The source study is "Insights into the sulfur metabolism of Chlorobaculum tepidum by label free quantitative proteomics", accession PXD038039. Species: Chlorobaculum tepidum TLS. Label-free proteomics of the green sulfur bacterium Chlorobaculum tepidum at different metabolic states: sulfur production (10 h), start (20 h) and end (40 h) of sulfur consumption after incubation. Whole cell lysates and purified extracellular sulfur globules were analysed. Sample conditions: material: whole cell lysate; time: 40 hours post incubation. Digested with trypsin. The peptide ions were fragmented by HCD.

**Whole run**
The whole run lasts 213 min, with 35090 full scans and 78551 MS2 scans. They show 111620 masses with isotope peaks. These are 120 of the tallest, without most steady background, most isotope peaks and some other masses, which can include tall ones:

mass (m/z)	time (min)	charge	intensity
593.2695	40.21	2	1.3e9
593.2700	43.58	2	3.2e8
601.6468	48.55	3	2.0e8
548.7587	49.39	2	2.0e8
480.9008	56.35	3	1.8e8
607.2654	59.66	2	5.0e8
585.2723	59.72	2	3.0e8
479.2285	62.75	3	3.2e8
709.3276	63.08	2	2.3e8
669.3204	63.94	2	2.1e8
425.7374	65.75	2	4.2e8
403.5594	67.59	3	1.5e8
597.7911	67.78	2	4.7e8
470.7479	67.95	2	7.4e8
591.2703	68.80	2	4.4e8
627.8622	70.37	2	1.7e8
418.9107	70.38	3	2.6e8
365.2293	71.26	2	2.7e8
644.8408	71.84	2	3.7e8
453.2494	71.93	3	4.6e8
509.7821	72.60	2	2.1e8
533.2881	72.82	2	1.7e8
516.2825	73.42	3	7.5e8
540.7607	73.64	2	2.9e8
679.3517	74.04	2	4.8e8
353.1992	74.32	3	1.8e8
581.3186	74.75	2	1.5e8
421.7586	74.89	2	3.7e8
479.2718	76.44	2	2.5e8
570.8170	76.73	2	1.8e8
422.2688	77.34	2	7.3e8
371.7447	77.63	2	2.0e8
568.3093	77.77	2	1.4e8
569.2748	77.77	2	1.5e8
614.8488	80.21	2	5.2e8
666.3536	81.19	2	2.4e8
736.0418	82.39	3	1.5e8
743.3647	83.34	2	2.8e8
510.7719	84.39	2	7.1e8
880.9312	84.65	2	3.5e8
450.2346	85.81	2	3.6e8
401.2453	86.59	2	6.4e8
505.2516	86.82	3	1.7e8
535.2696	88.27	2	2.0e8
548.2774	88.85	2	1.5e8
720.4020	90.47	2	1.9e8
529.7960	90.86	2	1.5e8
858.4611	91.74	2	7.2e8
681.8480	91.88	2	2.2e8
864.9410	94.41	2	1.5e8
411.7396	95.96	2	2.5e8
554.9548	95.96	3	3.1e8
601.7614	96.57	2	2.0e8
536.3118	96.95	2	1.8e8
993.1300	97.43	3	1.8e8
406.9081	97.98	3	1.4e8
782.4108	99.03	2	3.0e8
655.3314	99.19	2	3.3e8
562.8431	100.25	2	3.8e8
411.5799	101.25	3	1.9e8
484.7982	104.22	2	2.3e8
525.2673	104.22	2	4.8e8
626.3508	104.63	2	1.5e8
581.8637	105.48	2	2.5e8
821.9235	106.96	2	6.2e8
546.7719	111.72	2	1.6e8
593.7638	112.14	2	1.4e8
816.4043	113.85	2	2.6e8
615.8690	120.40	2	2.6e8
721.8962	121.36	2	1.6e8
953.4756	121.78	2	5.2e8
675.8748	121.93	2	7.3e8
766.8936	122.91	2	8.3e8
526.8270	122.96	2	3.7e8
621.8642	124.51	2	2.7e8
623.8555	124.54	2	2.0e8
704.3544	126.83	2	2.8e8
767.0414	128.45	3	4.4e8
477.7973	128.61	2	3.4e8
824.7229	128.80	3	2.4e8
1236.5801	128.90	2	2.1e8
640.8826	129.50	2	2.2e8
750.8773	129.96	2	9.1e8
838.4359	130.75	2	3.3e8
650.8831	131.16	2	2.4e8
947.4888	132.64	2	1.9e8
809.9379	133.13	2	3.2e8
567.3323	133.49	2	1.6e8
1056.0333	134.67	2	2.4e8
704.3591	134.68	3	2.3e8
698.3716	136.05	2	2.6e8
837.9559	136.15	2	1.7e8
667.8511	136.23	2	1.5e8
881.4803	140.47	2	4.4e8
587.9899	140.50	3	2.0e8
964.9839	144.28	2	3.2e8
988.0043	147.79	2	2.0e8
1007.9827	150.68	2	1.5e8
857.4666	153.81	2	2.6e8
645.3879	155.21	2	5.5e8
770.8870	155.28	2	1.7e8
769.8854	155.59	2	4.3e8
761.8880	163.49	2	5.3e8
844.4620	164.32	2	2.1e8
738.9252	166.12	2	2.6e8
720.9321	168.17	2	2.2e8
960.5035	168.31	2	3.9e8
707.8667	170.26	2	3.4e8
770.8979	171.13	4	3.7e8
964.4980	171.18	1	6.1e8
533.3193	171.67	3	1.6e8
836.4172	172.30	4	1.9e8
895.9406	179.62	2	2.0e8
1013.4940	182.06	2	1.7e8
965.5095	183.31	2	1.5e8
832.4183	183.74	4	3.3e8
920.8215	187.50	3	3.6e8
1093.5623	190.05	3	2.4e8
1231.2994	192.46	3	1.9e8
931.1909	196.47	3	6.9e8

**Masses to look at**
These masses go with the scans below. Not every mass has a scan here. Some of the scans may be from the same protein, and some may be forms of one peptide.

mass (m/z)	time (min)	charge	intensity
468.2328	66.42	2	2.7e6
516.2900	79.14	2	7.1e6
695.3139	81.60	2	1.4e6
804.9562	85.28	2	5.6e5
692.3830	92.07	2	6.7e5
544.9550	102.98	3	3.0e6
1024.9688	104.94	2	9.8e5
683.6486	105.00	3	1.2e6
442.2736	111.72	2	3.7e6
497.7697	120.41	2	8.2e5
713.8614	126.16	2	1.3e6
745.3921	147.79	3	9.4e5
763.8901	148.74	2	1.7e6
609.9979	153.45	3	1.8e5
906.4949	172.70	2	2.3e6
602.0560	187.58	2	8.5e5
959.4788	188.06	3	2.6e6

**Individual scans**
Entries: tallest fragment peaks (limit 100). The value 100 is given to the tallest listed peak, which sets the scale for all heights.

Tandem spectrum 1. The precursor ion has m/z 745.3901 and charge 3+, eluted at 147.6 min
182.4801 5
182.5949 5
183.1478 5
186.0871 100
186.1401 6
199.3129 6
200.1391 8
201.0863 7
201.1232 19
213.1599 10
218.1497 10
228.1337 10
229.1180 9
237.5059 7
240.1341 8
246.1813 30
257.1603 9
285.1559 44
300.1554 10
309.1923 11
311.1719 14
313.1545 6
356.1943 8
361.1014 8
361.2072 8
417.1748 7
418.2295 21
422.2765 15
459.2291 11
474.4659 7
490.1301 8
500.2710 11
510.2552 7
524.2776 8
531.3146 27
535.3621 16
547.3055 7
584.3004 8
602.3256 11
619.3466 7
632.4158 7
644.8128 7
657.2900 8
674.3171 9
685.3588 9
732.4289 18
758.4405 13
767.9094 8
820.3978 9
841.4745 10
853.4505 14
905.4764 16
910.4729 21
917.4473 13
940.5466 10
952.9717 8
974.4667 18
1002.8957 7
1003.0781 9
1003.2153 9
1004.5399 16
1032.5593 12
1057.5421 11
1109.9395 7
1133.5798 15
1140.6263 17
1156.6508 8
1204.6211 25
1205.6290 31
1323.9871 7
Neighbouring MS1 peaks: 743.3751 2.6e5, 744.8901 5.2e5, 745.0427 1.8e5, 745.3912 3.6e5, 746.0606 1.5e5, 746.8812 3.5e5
Peak assignments: 602.3256 = y5, 820.3978 = y7, 917.4473 = y8, 459.2291 = y8^2, 974.4667 = y9, 619.3466 = b5, 732.4289 = b6, 685.3588 = y6-CH4SO, 853.4505 = y8-CH4SO, 910.4729 = y9-CH4SO, 1057.5421 = y10-CH4SO
Sequences that fit:
#1 YDKVLIPGVGAFGPAM[Oxidation]EALNR	90%
Apparently also in the isolation window: ANVAEVM[Oxidation]NIIGDVK, 2+, precursor 744.89. Ions: 186.0871 = b2, 246.1813 = y2, 285.1559 = b3, 356.1943 = b4, 361.2072 = y3, 418.2295 = y4, 531.3146 = y5, 584.3004 = b6, 758.4405 = y7, 905.4764 = y8, 1004.5399 = y9, 1133.5798 = y10, 1204.6211 = y11

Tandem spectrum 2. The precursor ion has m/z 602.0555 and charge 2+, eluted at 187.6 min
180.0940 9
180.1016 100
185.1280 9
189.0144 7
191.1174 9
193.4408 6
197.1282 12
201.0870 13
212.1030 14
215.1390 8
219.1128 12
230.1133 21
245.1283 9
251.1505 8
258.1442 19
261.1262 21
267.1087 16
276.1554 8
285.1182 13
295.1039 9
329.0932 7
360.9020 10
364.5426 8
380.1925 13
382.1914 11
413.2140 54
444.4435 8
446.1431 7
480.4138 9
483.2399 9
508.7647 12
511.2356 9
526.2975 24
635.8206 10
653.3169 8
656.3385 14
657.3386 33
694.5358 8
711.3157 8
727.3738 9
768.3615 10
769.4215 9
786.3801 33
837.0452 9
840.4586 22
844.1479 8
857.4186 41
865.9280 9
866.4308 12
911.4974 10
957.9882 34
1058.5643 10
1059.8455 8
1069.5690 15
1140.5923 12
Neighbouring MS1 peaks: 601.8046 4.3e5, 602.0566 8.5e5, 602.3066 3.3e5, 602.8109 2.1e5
Peak assignments: nothing assigned
Sequences that fit: unidentified
Seems to contain ions of: IM[Oxidation]TQALADRLAEAFAEMLHEK, 4+, precursor 601.81. Ions: 261.1262 = b2, 276.1554 = y2, 413.2140 = y3, 526.2975 = y4, 657.3386 = y5, 786.3801 = y6, 857.4186 = y7

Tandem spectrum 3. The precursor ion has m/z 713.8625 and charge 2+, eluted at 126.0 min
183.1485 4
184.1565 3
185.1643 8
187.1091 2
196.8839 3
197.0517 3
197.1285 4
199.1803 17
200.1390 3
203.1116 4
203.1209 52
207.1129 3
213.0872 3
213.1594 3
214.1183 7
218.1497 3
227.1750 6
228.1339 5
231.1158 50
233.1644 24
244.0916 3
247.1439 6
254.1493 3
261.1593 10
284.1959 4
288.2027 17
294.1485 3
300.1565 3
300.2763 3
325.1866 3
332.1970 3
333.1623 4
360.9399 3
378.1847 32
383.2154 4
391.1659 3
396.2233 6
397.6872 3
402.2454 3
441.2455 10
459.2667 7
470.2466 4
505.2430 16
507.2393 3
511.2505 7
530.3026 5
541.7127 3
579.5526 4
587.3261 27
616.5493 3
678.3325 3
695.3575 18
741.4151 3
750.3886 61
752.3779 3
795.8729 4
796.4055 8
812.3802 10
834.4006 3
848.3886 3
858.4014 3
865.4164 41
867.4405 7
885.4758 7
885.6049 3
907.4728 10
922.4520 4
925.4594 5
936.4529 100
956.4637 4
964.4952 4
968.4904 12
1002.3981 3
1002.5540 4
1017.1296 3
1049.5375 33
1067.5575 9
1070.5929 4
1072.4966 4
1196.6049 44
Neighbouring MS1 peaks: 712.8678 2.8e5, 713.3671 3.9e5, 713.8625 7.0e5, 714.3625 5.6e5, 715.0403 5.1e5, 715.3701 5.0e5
Peak assignments: 288.2027 = y2, 402.2454 = y3, 459.2667 = y4, 530.3026 = y5, 587.3261 = y6, 750.3886 = y7, 865.4164 = y8, 936.4529 = y9, 1049.5375 = y10, 1196.6049 = y11, 231.1158 = b2, 378.1847 = b3, 848.3886 = y8-NH3, 203.1209 = a2, 200.1390 = internal NL-CO, 228.1339 = internal NL, 233.1644 = internal FI-CO, 247.1439 = internal VF, 261.1593 = internal FI, 300.1565 = internal IAD, 332.1970 = internal FIA
Sequences that fit:
#1 MVFIADYGAGNLR	99%

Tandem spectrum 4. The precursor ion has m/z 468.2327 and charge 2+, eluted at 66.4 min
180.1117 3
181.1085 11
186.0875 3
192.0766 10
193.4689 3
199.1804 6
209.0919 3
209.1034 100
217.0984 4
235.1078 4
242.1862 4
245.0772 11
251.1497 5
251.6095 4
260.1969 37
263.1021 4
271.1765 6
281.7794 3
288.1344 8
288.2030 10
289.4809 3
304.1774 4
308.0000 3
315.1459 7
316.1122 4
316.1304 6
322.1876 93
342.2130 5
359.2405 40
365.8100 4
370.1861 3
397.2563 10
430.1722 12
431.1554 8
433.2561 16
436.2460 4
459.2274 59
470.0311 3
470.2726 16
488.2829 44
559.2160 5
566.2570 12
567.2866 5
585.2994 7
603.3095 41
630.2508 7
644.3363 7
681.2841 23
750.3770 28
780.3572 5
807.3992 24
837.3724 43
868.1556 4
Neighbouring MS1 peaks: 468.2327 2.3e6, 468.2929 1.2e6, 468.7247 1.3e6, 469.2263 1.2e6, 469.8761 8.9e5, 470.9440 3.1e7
Peak assignments: 288.2030 = y2, 359.2405 = y3, 488.2829 = y4, 603.3095 = y5, 750.3770 = y6, 807.3992 = y7, 186.0875 = b2, 271.1765 = y2-NH3, 342.2130 = y3-NH3, 470.2726 = y4-H2O, 585.2994 = y5-H2O, 315.1459 = b3-H2O, 316.1304 = b3-NH3, 430.1722 = b4-H2O, 431.1554 = b4-NH3, 559.2160 = b5-H2O, 630.2508 = b6-H2O, 459.2274 = precursor-H2O^2, 235.1078 = internal FD-CO, 245.0772 = internal DE, 263.1021 = internal FD, 316.1122 = internal DEA
Sequences that fit:
#1 QGFDEAIR	99%
Apparently also in the isolation window: VGVDEDFR, 2+, precursor 468.72. Ions: 322.1876 = y2, 566.2570 = y4, 681.2841 = y5, 780.3572 = y6, 837.3724 = y7

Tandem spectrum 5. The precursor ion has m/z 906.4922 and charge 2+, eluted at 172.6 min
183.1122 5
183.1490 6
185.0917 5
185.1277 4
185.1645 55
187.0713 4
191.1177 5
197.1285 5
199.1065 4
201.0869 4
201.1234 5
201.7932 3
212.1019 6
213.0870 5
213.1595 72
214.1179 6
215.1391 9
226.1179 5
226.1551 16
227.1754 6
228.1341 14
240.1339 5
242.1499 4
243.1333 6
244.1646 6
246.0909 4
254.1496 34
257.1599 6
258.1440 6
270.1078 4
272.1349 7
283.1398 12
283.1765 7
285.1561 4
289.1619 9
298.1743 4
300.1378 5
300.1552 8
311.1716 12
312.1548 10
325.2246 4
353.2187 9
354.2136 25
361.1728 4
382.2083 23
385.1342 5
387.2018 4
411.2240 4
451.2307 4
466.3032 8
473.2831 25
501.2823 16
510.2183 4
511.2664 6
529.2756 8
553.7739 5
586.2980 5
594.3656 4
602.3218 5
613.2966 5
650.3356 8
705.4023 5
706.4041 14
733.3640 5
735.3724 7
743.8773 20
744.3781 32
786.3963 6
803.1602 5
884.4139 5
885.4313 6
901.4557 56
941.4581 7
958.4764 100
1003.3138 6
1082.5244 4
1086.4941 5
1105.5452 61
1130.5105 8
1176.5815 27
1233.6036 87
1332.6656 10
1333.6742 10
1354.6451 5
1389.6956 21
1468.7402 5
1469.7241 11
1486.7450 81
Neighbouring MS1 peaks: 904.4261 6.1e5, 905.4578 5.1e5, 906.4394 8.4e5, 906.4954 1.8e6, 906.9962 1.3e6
Peak assignments: 289.1619 = y2, 473.2831 = y4, 602.3218 = y5, 733.3640 = y6, 901.4557 = y8, 958.4764 = y9, 1105.5452 = y10, 1176.5815 = y11, 1233.6036 = y12, 1332.6656 = y13, 1389.6956 = y14, 1486.7450 = y15, 743.8773 = y15^2, 213.1595 = b2, 272.1349 = y2-NH3, 786.3963 = y7-H2O, 941.4581 = y9-NH3, 1468.7402 = y15-H2O, 1469.7241 = y15-NH3, 185.1645 = a2, 185.1277 = internal AL, 201.0869 = internal EA, 214.1179 = internal GVG, 226.1179 = internal GPA, 227.1754 = internal LI, 228.1341 = internal LN, 254.1496 = internal PGV, 285.1561 = internal GVGA, 300.1378 = internal PAM, 311.1716 = internal PGVG, 382.2083 = internal PGVGA, 529.2756 = internal PGVGAF, 613.2966 = internal PAMEAL, 744.3781 = y15^2 iso1, 1333.6742 = y13 iso1
Sequences that fit:
#1 VLIPGVGAFGPAMEALNR	99%

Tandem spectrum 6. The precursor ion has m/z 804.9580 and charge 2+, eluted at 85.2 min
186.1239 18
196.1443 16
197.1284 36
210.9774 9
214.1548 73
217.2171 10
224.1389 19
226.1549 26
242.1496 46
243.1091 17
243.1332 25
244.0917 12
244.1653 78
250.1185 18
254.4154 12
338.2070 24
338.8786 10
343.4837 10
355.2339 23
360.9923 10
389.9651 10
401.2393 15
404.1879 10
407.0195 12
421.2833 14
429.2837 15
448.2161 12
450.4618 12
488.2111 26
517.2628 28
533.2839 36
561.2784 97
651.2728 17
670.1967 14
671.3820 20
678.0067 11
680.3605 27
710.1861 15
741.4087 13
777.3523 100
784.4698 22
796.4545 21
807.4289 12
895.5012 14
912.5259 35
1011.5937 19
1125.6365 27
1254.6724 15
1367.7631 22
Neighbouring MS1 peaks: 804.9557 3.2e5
Peak assignments: 244.1653 = y2, 429.2837 = y4, 671.3820 = y6, 784.4698 = y7, 912.5259 = y8, 1011.5937 = y9, 1125.6365 = y10, 1254.6724 = y11, 1367.7631 = y12, 242.1496 = b2, 355.2339 = b3, 226.1549 = y2-H2O, 895.5012 = y8-NH3, 224.1389 = b2-H2O, 338.2070 = b3-NH3, 680.3605 = b6-NH3, 807.4289 = b7-H2O, 214.1548 = a2, 186.1239 = internal GK, 243.1091 = internal NQ, 243.1332 = internal LE, 244.0917 = internal EN
Sequences that fit:
#1 QLLENVQLNQGKPK	99%

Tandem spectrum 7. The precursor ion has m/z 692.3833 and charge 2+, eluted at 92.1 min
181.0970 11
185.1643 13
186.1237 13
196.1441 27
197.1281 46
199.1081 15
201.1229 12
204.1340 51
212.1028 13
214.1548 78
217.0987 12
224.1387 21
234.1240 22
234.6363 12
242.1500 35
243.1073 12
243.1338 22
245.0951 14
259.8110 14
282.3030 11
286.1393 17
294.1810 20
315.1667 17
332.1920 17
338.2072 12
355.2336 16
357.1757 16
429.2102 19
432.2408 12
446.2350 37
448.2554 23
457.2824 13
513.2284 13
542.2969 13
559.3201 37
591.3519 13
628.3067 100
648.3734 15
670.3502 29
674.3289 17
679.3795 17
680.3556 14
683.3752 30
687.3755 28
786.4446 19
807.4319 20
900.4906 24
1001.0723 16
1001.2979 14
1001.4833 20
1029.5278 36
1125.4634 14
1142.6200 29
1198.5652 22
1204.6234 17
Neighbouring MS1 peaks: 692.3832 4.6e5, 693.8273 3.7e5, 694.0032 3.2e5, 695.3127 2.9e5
Relative to scan 6, this peptide measures about 225.15 Da lighter. Recurring here: that scan's b2 and b3. Moved by the same mass: scan 6's y4 to 204.1340 (y2 here), y6 to 446.2350 (y4 here), y7 to 559.3201 (y5 here), y8 to 687.3755 (y6 here), y9 to 786.4446 (y7 here).
Peak assignments: 204.1340 = y2, 332.1920 = y3, 446.2350 = y4, 559.3201 = y5, 687.3755 = y6, 786.4446 = y7, 900.4906 = y8, 1029.5278 = y9, 1142.6200 = y10, 242.1500 = b2, 355.2336 = b3, 186.1237 = y2-H2O, 315.1667 = y3-NH3, 429.2102 = y4-NH3, 542.2969 = y5-NH3, 670.3502 = y6-NH3, 224.1387 = b2-H2O, 338.2072 = b3-NH3, 679.3795 = b6-H2O, 680.3556 = b6-NH3, 807.4319 = b7-H2O, 214.1548 = a2, 683.3752 = precursor-H2O^2, 243.1073 = internal NQ, 243.1338 = internal LE, 357.1757 = internal LEN
Sequences that fit:
#1 QLLENVQLNQGK	99%

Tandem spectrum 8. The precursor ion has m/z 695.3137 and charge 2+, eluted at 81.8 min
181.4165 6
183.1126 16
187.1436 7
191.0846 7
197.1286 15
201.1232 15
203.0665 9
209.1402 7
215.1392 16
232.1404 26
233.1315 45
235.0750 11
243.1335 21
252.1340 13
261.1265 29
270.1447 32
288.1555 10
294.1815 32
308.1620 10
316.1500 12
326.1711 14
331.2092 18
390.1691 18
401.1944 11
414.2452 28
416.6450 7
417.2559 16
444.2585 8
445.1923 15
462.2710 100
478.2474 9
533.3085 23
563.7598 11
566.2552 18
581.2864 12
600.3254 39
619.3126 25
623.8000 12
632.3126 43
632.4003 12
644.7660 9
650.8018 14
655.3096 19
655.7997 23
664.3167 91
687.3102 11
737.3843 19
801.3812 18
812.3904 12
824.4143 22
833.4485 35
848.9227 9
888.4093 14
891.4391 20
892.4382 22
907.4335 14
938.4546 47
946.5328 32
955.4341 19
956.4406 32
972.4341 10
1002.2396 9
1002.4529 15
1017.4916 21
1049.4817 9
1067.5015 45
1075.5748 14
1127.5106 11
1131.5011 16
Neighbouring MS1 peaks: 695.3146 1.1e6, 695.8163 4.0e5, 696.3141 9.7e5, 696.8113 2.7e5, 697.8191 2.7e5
Peak assignments: nothing assigned
Sequences that fit: no peptide assigned

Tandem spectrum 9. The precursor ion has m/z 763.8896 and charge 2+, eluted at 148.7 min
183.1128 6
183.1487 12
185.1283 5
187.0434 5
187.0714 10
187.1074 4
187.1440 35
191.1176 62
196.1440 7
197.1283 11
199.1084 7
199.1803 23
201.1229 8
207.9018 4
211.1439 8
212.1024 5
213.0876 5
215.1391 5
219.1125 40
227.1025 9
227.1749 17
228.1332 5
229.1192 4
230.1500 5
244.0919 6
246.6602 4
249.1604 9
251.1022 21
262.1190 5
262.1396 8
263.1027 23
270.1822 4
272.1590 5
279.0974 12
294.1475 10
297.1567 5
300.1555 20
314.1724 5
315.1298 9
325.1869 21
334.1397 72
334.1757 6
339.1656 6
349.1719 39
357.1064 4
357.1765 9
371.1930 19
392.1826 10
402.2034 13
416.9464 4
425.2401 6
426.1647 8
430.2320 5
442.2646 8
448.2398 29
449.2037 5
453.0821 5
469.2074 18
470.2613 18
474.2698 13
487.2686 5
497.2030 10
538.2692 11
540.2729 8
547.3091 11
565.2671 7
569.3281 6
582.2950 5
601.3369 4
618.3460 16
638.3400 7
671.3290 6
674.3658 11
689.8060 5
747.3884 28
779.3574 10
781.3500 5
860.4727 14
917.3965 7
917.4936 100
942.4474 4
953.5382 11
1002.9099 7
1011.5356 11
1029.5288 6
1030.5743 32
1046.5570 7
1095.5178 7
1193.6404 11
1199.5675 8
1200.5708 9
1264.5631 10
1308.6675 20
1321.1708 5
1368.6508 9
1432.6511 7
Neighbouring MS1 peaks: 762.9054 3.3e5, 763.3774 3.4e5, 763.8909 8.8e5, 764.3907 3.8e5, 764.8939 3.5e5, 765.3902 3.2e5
Peak assignments: 262.1396 = y2, 349.1719 = y3, 448.2398 = y4, 547.3091 = y5, 618.3460 = y6, 747.3884 = y7, 860.4727 = y8, 917.4936 = y9, 1030.5743 = y10, 1193.6404 = y11, 1308.6675 = y12, 219.1125 = b2, 334.1397 = b3, 497.2030 = b4, 430.2320 = y4-H2O, 191.1176 = a2, 469.2074 = a4, 187.1074 = internal VS, 251.1022 = internal DY-CO, 263.1027 = internal FD, 270.1822 = internal AVV, 279.0974 = internal DY, 300.1555 = internal GIE, 314.1724 = internal IEA, 334.1757 = internal YLG, 371.1930 = internal GIEA, 392.1826 = internal DYL, 426.1647 = internal FDY, 449.2037 = internal DYLG
Sequences that fit:
#1 AFDYLGIEAVVSDK	99%

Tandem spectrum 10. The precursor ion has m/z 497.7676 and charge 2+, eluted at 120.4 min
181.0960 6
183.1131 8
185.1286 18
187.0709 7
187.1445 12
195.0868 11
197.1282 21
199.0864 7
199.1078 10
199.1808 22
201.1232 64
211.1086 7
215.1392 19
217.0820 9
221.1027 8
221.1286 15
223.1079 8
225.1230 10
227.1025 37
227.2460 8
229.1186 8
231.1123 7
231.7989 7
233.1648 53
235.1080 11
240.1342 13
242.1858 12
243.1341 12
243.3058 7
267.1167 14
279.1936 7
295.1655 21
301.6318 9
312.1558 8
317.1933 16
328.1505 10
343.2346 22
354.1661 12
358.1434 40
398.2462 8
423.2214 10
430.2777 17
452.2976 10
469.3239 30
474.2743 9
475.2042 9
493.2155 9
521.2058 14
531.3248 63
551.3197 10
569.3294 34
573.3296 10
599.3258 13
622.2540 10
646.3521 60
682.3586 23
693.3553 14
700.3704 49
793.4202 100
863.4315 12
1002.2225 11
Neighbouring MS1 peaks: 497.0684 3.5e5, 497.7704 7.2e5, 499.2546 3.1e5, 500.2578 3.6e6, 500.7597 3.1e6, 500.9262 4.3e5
Peak assignments: 295.1655 = y2, 242.1858 = b2, 343.2346 = b3, 569.3294 = b5, 700.3704 = b6, 863.4315 = b7, 551.3197 = b5-H2O, 682.3586 = b6-H2O
Sequences that fit:
#1 KLTPEMYL	98%

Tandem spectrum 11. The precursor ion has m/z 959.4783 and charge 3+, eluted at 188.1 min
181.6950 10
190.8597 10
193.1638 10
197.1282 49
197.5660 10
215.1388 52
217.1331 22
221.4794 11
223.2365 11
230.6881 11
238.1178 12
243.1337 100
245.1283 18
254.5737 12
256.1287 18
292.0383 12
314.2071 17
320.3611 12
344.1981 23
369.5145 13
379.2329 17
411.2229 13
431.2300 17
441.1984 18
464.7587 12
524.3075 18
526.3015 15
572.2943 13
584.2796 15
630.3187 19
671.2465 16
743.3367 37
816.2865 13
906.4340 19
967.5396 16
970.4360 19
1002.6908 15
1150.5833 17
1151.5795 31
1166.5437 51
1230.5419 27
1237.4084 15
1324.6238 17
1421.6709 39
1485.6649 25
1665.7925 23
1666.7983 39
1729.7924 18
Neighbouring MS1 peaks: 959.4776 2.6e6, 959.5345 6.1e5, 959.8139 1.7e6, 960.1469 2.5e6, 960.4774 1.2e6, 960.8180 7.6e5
Peak assignments: 970.4360 = y7, 1230.5419 = y9, 1485.6649 = y12, 743.3367 = y12^2, 1729.7924 = y14, 243.1337 = b2, 630.3187 = y5-CH4SO, 906.4340 = y7-CH4SO, 1166.5437 = y9-CH4SO, 1324.6238 = y11-CH4SO, 1421.6709 = y12-CH4SO, 1665.7925 = y14-CH4SO, 215.1388 = a2, 238.1178 = internal PGT-H2O, 256.1287 = internal PGT, 314.2071 = internal SLL, 344.1981 = internal FPV, 431.2300 = internal PVFS, 1666.7983 = y14-CH4SO iso1
Sequences that fit:
#1 IEFPVFSLLTPFPGTPYFEEM[Oxidation]KDR	60%

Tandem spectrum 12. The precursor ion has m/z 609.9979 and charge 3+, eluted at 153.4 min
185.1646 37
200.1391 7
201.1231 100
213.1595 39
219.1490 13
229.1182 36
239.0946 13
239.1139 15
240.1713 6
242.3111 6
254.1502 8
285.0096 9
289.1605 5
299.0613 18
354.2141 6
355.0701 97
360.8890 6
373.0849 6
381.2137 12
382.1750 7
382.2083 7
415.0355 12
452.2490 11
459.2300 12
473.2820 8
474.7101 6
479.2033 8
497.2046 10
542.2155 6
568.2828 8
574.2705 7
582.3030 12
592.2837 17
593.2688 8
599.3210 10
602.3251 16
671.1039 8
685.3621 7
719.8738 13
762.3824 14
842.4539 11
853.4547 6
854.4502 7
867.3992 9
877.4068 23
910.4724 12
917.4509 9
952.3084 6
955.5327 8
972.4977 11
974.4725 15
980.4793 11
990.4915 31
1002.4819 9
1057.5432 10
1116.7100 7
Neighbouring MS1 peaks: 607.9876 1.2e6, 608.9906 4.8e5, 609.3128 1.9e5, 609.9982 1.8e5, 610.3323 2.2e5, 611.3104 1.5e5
Compared with scan 5, this peptide measures about 16.00 Da heavier. The peaks in common include that scan's b2, y2, y4 and y5. Moved by the same mass: that scan's y8 to 917.4509, y9 to 974.4725.
Peak assignments: 289.1605 = y2, 473.2820 = y4, 602.3251 = y5, 917.4509 = y8, 459.2300 = y8^2, 974.4725 = y9, 213.1595 = b2, 685.3621 = y6-CH4SO, 853.4547 = y8-CH4SO, 910.4724 = y9-CH4SO, 1057.5432 = y10-CH4SO, 185.1646 = a2
Sequences that fit:
#1 VLIPGVGAFGPAM[Oxidation]EALNR	90%
Apparently also in the isolation window: DILDYFAYAK, 2+, precursor 609.81. Ions: 229.1182 = b2, 381.2137 = y3, 452.2490 = y4, 599.3210 = y5, 762.3824 = y6, 877.4068 = y7, 990.4915 = y8

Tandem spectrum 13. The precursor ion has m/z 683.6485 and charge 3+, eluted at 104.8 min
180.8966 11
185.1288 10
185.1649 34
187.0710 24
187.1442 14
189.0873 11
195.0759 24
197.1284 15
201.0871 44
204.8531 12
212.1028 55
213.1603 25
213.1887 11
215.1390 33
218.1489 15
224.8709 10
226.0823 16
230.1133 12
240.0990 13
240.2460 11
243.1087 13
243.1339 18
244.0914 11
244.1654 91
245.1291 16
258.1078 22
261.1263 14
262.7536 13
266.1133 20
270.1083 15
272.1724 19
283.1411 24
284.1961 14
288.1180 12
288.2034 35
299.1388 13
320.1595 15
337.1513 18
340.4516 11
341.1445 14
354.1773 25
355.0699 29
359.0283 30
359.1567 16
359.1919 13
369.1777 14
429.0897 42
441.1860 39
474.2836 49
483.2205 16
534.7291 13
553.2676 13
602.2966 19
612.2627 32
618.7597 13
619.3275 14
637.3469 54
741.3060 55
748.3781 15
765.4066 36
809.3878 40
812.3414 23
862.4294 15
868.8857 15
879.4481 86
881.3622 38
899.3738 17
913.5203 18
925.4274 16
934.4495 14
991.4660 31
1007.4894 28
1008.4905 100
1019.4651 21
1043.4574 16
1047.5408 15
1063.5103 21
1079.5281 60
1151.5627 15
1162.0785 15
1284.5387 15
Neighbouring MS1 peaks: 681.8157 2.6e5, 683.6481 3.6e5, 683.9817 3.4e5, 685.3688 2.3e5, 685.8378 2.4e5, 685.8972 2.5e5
Peak assignments: 288.2034 = y2, 474.2836 = y3, 637.3469 = y4, 765.4066 = y5, 879.4481 = y6, 1008.4905 = y7, 1079.5281 = y8, 212.1028 = b2, 283.1411 = b3, 354.1773 = b4, 483.2205 = b5, 612.2627 = b6, 741.3060 = b7, 812.3414 = b8, 899.3738 = b9, 1284.5387 = b13, 748.3781 = y5-NH3, 862.4294 = y6-NH3, 991.4660 = y7-NH3, 195.0759 = b2-NH3, 266.1133 = b3-NH3, 337.1513 = b4-NH3, 881.3622 = b9-H2O, 201.0871 = internal AE, 226.0823 = internal EN-H2O, 230.1133 = internal ASA, 243.1087 = internal NQ, 244.0914 = internal EN, 270.1083 = internal EAS-H2O, 288.1180 = internal EAS, 359.1567 = internal EASA, 369.1777 = internal PAAE
Sequences that fit:
#1 NPAAEEEASAAENQYWIR	99%

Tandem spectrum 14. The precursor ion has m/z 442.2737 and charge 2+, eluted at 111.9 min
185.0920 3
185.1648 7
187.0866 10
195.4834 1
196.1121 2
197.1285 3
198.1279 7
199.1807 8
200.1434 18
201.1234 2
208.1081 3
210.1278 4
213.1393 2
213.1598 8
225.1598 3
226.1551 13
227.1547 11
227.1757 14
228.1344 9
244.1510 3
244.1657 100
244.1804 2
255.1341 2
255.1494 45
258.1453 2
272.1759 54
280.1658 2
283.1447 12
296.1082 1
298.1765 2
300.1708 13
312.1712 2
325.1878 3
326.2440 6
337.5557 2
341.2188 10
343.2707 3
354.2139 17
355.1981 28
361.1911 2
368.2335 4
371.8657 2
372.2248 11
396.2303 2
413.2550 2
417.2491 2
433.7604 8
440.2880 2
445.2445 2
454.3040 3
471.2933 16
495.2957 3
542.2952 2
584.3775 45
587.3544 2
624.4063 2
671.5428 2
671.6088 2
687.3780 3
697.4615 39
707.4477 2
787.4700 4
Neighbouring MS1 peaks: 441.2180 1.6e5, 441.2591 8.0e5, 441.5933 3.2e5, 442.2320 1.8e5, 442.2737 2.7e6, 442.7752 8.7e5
Peak assignments: 244.1657 = y2, 372.2248 = y3, 471.2933 = y4, 584.3775 = y5, 697.4615 = y6, 300.1708 = b2, 413.2550 = b3, 226.1551 = y2-H2O, 354.2139 = y3-H2O, 355.1981 = y3-NH3, 272.1759 = a2, 433.7604 = precursor-NH3^2, 185.1648 = internal LV-CO, 199.1807 = internal LL-CO, 213.1598 = internal LV, 227.1757 = internal LL, 228.1344 = internal VQ, 325.1878 = internal VQP, 326.2440 = internal LLV, 341.2188 = internal LVQ, 454.3040 = internal LLVQ
Sequences that fit:
#1 WLLVQPK	99%

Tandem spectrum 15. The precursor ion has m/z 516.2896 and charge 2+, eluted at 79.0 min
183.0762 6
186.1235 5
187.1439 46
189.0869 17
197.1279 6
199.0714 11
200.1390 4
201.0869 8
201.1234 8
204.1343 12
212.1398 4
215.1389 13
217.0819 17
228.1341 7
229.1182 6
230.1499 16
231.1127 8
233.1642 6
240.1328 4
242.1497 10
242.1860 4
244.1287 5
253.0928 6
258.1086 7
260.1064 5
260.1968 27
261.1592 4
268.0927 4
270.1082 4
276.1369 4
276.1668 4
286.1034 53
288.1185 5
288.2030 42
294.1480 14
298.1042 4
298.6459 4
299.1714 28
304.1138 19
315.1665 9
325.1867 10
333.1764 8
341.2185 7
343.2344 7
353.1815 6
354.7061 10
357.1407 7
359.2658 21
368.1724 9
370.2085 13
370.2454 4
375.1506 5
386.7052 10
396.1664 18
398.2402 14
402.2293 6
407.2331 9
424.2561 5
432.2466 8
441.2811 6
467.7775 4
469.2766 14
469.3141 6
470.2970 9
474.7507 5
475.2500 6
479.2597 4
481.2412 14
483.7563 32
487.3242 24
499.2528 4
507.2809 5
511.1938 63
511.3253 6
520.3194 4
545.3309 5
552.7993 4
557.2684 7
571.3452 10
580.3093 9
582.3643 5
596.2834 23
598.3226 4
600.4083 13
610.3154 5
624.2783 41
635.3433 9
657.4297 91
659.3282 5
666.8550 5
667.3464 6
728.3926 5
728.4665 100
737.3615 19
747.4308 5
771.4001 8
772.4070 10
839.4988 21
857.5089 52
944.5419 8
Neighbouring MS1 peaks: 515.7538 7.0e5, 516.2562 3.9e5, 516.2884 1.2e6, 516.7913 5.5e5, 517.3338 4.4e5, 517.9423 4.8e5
Peak assignments: 260.1968 = y2, 359.2658 = y3, 487.3242 = y4, 600.4083 = y5, 657.4297 = y6, 728.4665 = y7, 857.5089 = y8, 944.5419 = y9, 304.1138 = b3, 375.1506 = b4, 242.1860 = y2-H2O, 469.3141 = y4-H2O, 470.2970 = y4-NH3, 839.4988 = y8-H2O, 286.1034 = b3-H2O, 357.1407 = b4-H2O, 507.2809 = precursor-H2O^2, 242.1497 = internal AGL, 258.1086 = internal EAG, 270.1082 = internal SEA-H2O, 288.1185 = internal SEA, 299.1714 = internal GLQ, 341.2185 = internal LQV, 370.2085 = internal AGLQ, 398.2402 = internal GLQV
Sequences that fit:
#1 SSEAGLQVLK	99%

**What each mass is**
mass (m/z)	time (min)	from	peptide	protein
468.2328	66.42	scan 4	QGFDEAIR	hisH
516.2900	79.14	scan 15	SSEAGLQVLK	hisH
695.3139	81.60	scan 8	unlabelled	-
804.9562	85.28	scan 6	QLLENVQLNQGKPK	Uncharacterized protein (Q8KB69)
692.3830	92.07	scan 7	QLLENVQLNQGK	Uncharacterized protein (Q8KB69)
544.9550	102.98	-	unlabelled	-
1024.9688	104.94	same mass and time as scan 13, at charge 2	NPAAEEEASAAENQYWIR	Uncharacterized protein (Q8KB69)
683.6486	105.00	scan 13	NPAAEEEASAAENQYWIR	Uncharacterized protein (Q8KB69)
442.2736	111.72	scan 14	WLLVQPK	bchR
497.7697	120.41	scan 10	KLTPEMYL	bchR
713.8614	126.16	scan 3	MVFIADYGAGNLR	hisH
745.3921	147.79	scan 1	YDKVLIPGVGAFGPAM[Oxidation]EALNR	hisH
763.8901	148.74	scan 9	AFDYLGIEAVVSDK	hisH
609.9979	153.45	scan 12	VLIPGVGAFGPAM[Oxidation]EALNR	hisH
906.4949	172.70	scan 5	VLIPGVGAFGPAMEALNR	hisH
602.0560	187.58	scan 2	unlabelled	-
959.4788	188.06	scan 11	IEFPVFSLLTPFPGTPYFEEM[Oxidation]KDR (uncertain)	bchR, if the peptide is right

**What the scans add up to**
- Scans 1, 3, 4, 5, 9, 12 and 15: 6 peptides of Imidazole glycerol phosphate synthase subunit HisH (hisH, Q8KF56). These scans cover residues 1-13, 18-31, 38-66 and 187-196 of its 201 residues.
- Scans 6, 7 and 13: 3 peptides of Uncharacterized protein (CT1920, Q8KB69). These scans cover residues 60-77 and 158-171 of its 186 residues.
- Scans 10 and 14: 2 peptides of Bacteriochlorophyllide d C-12(1)-methyltransferase (bchR, Q8KCU0). These scans cover residues 24-30 and 449-456 of its 456 residues. Scan 11 may belong here too.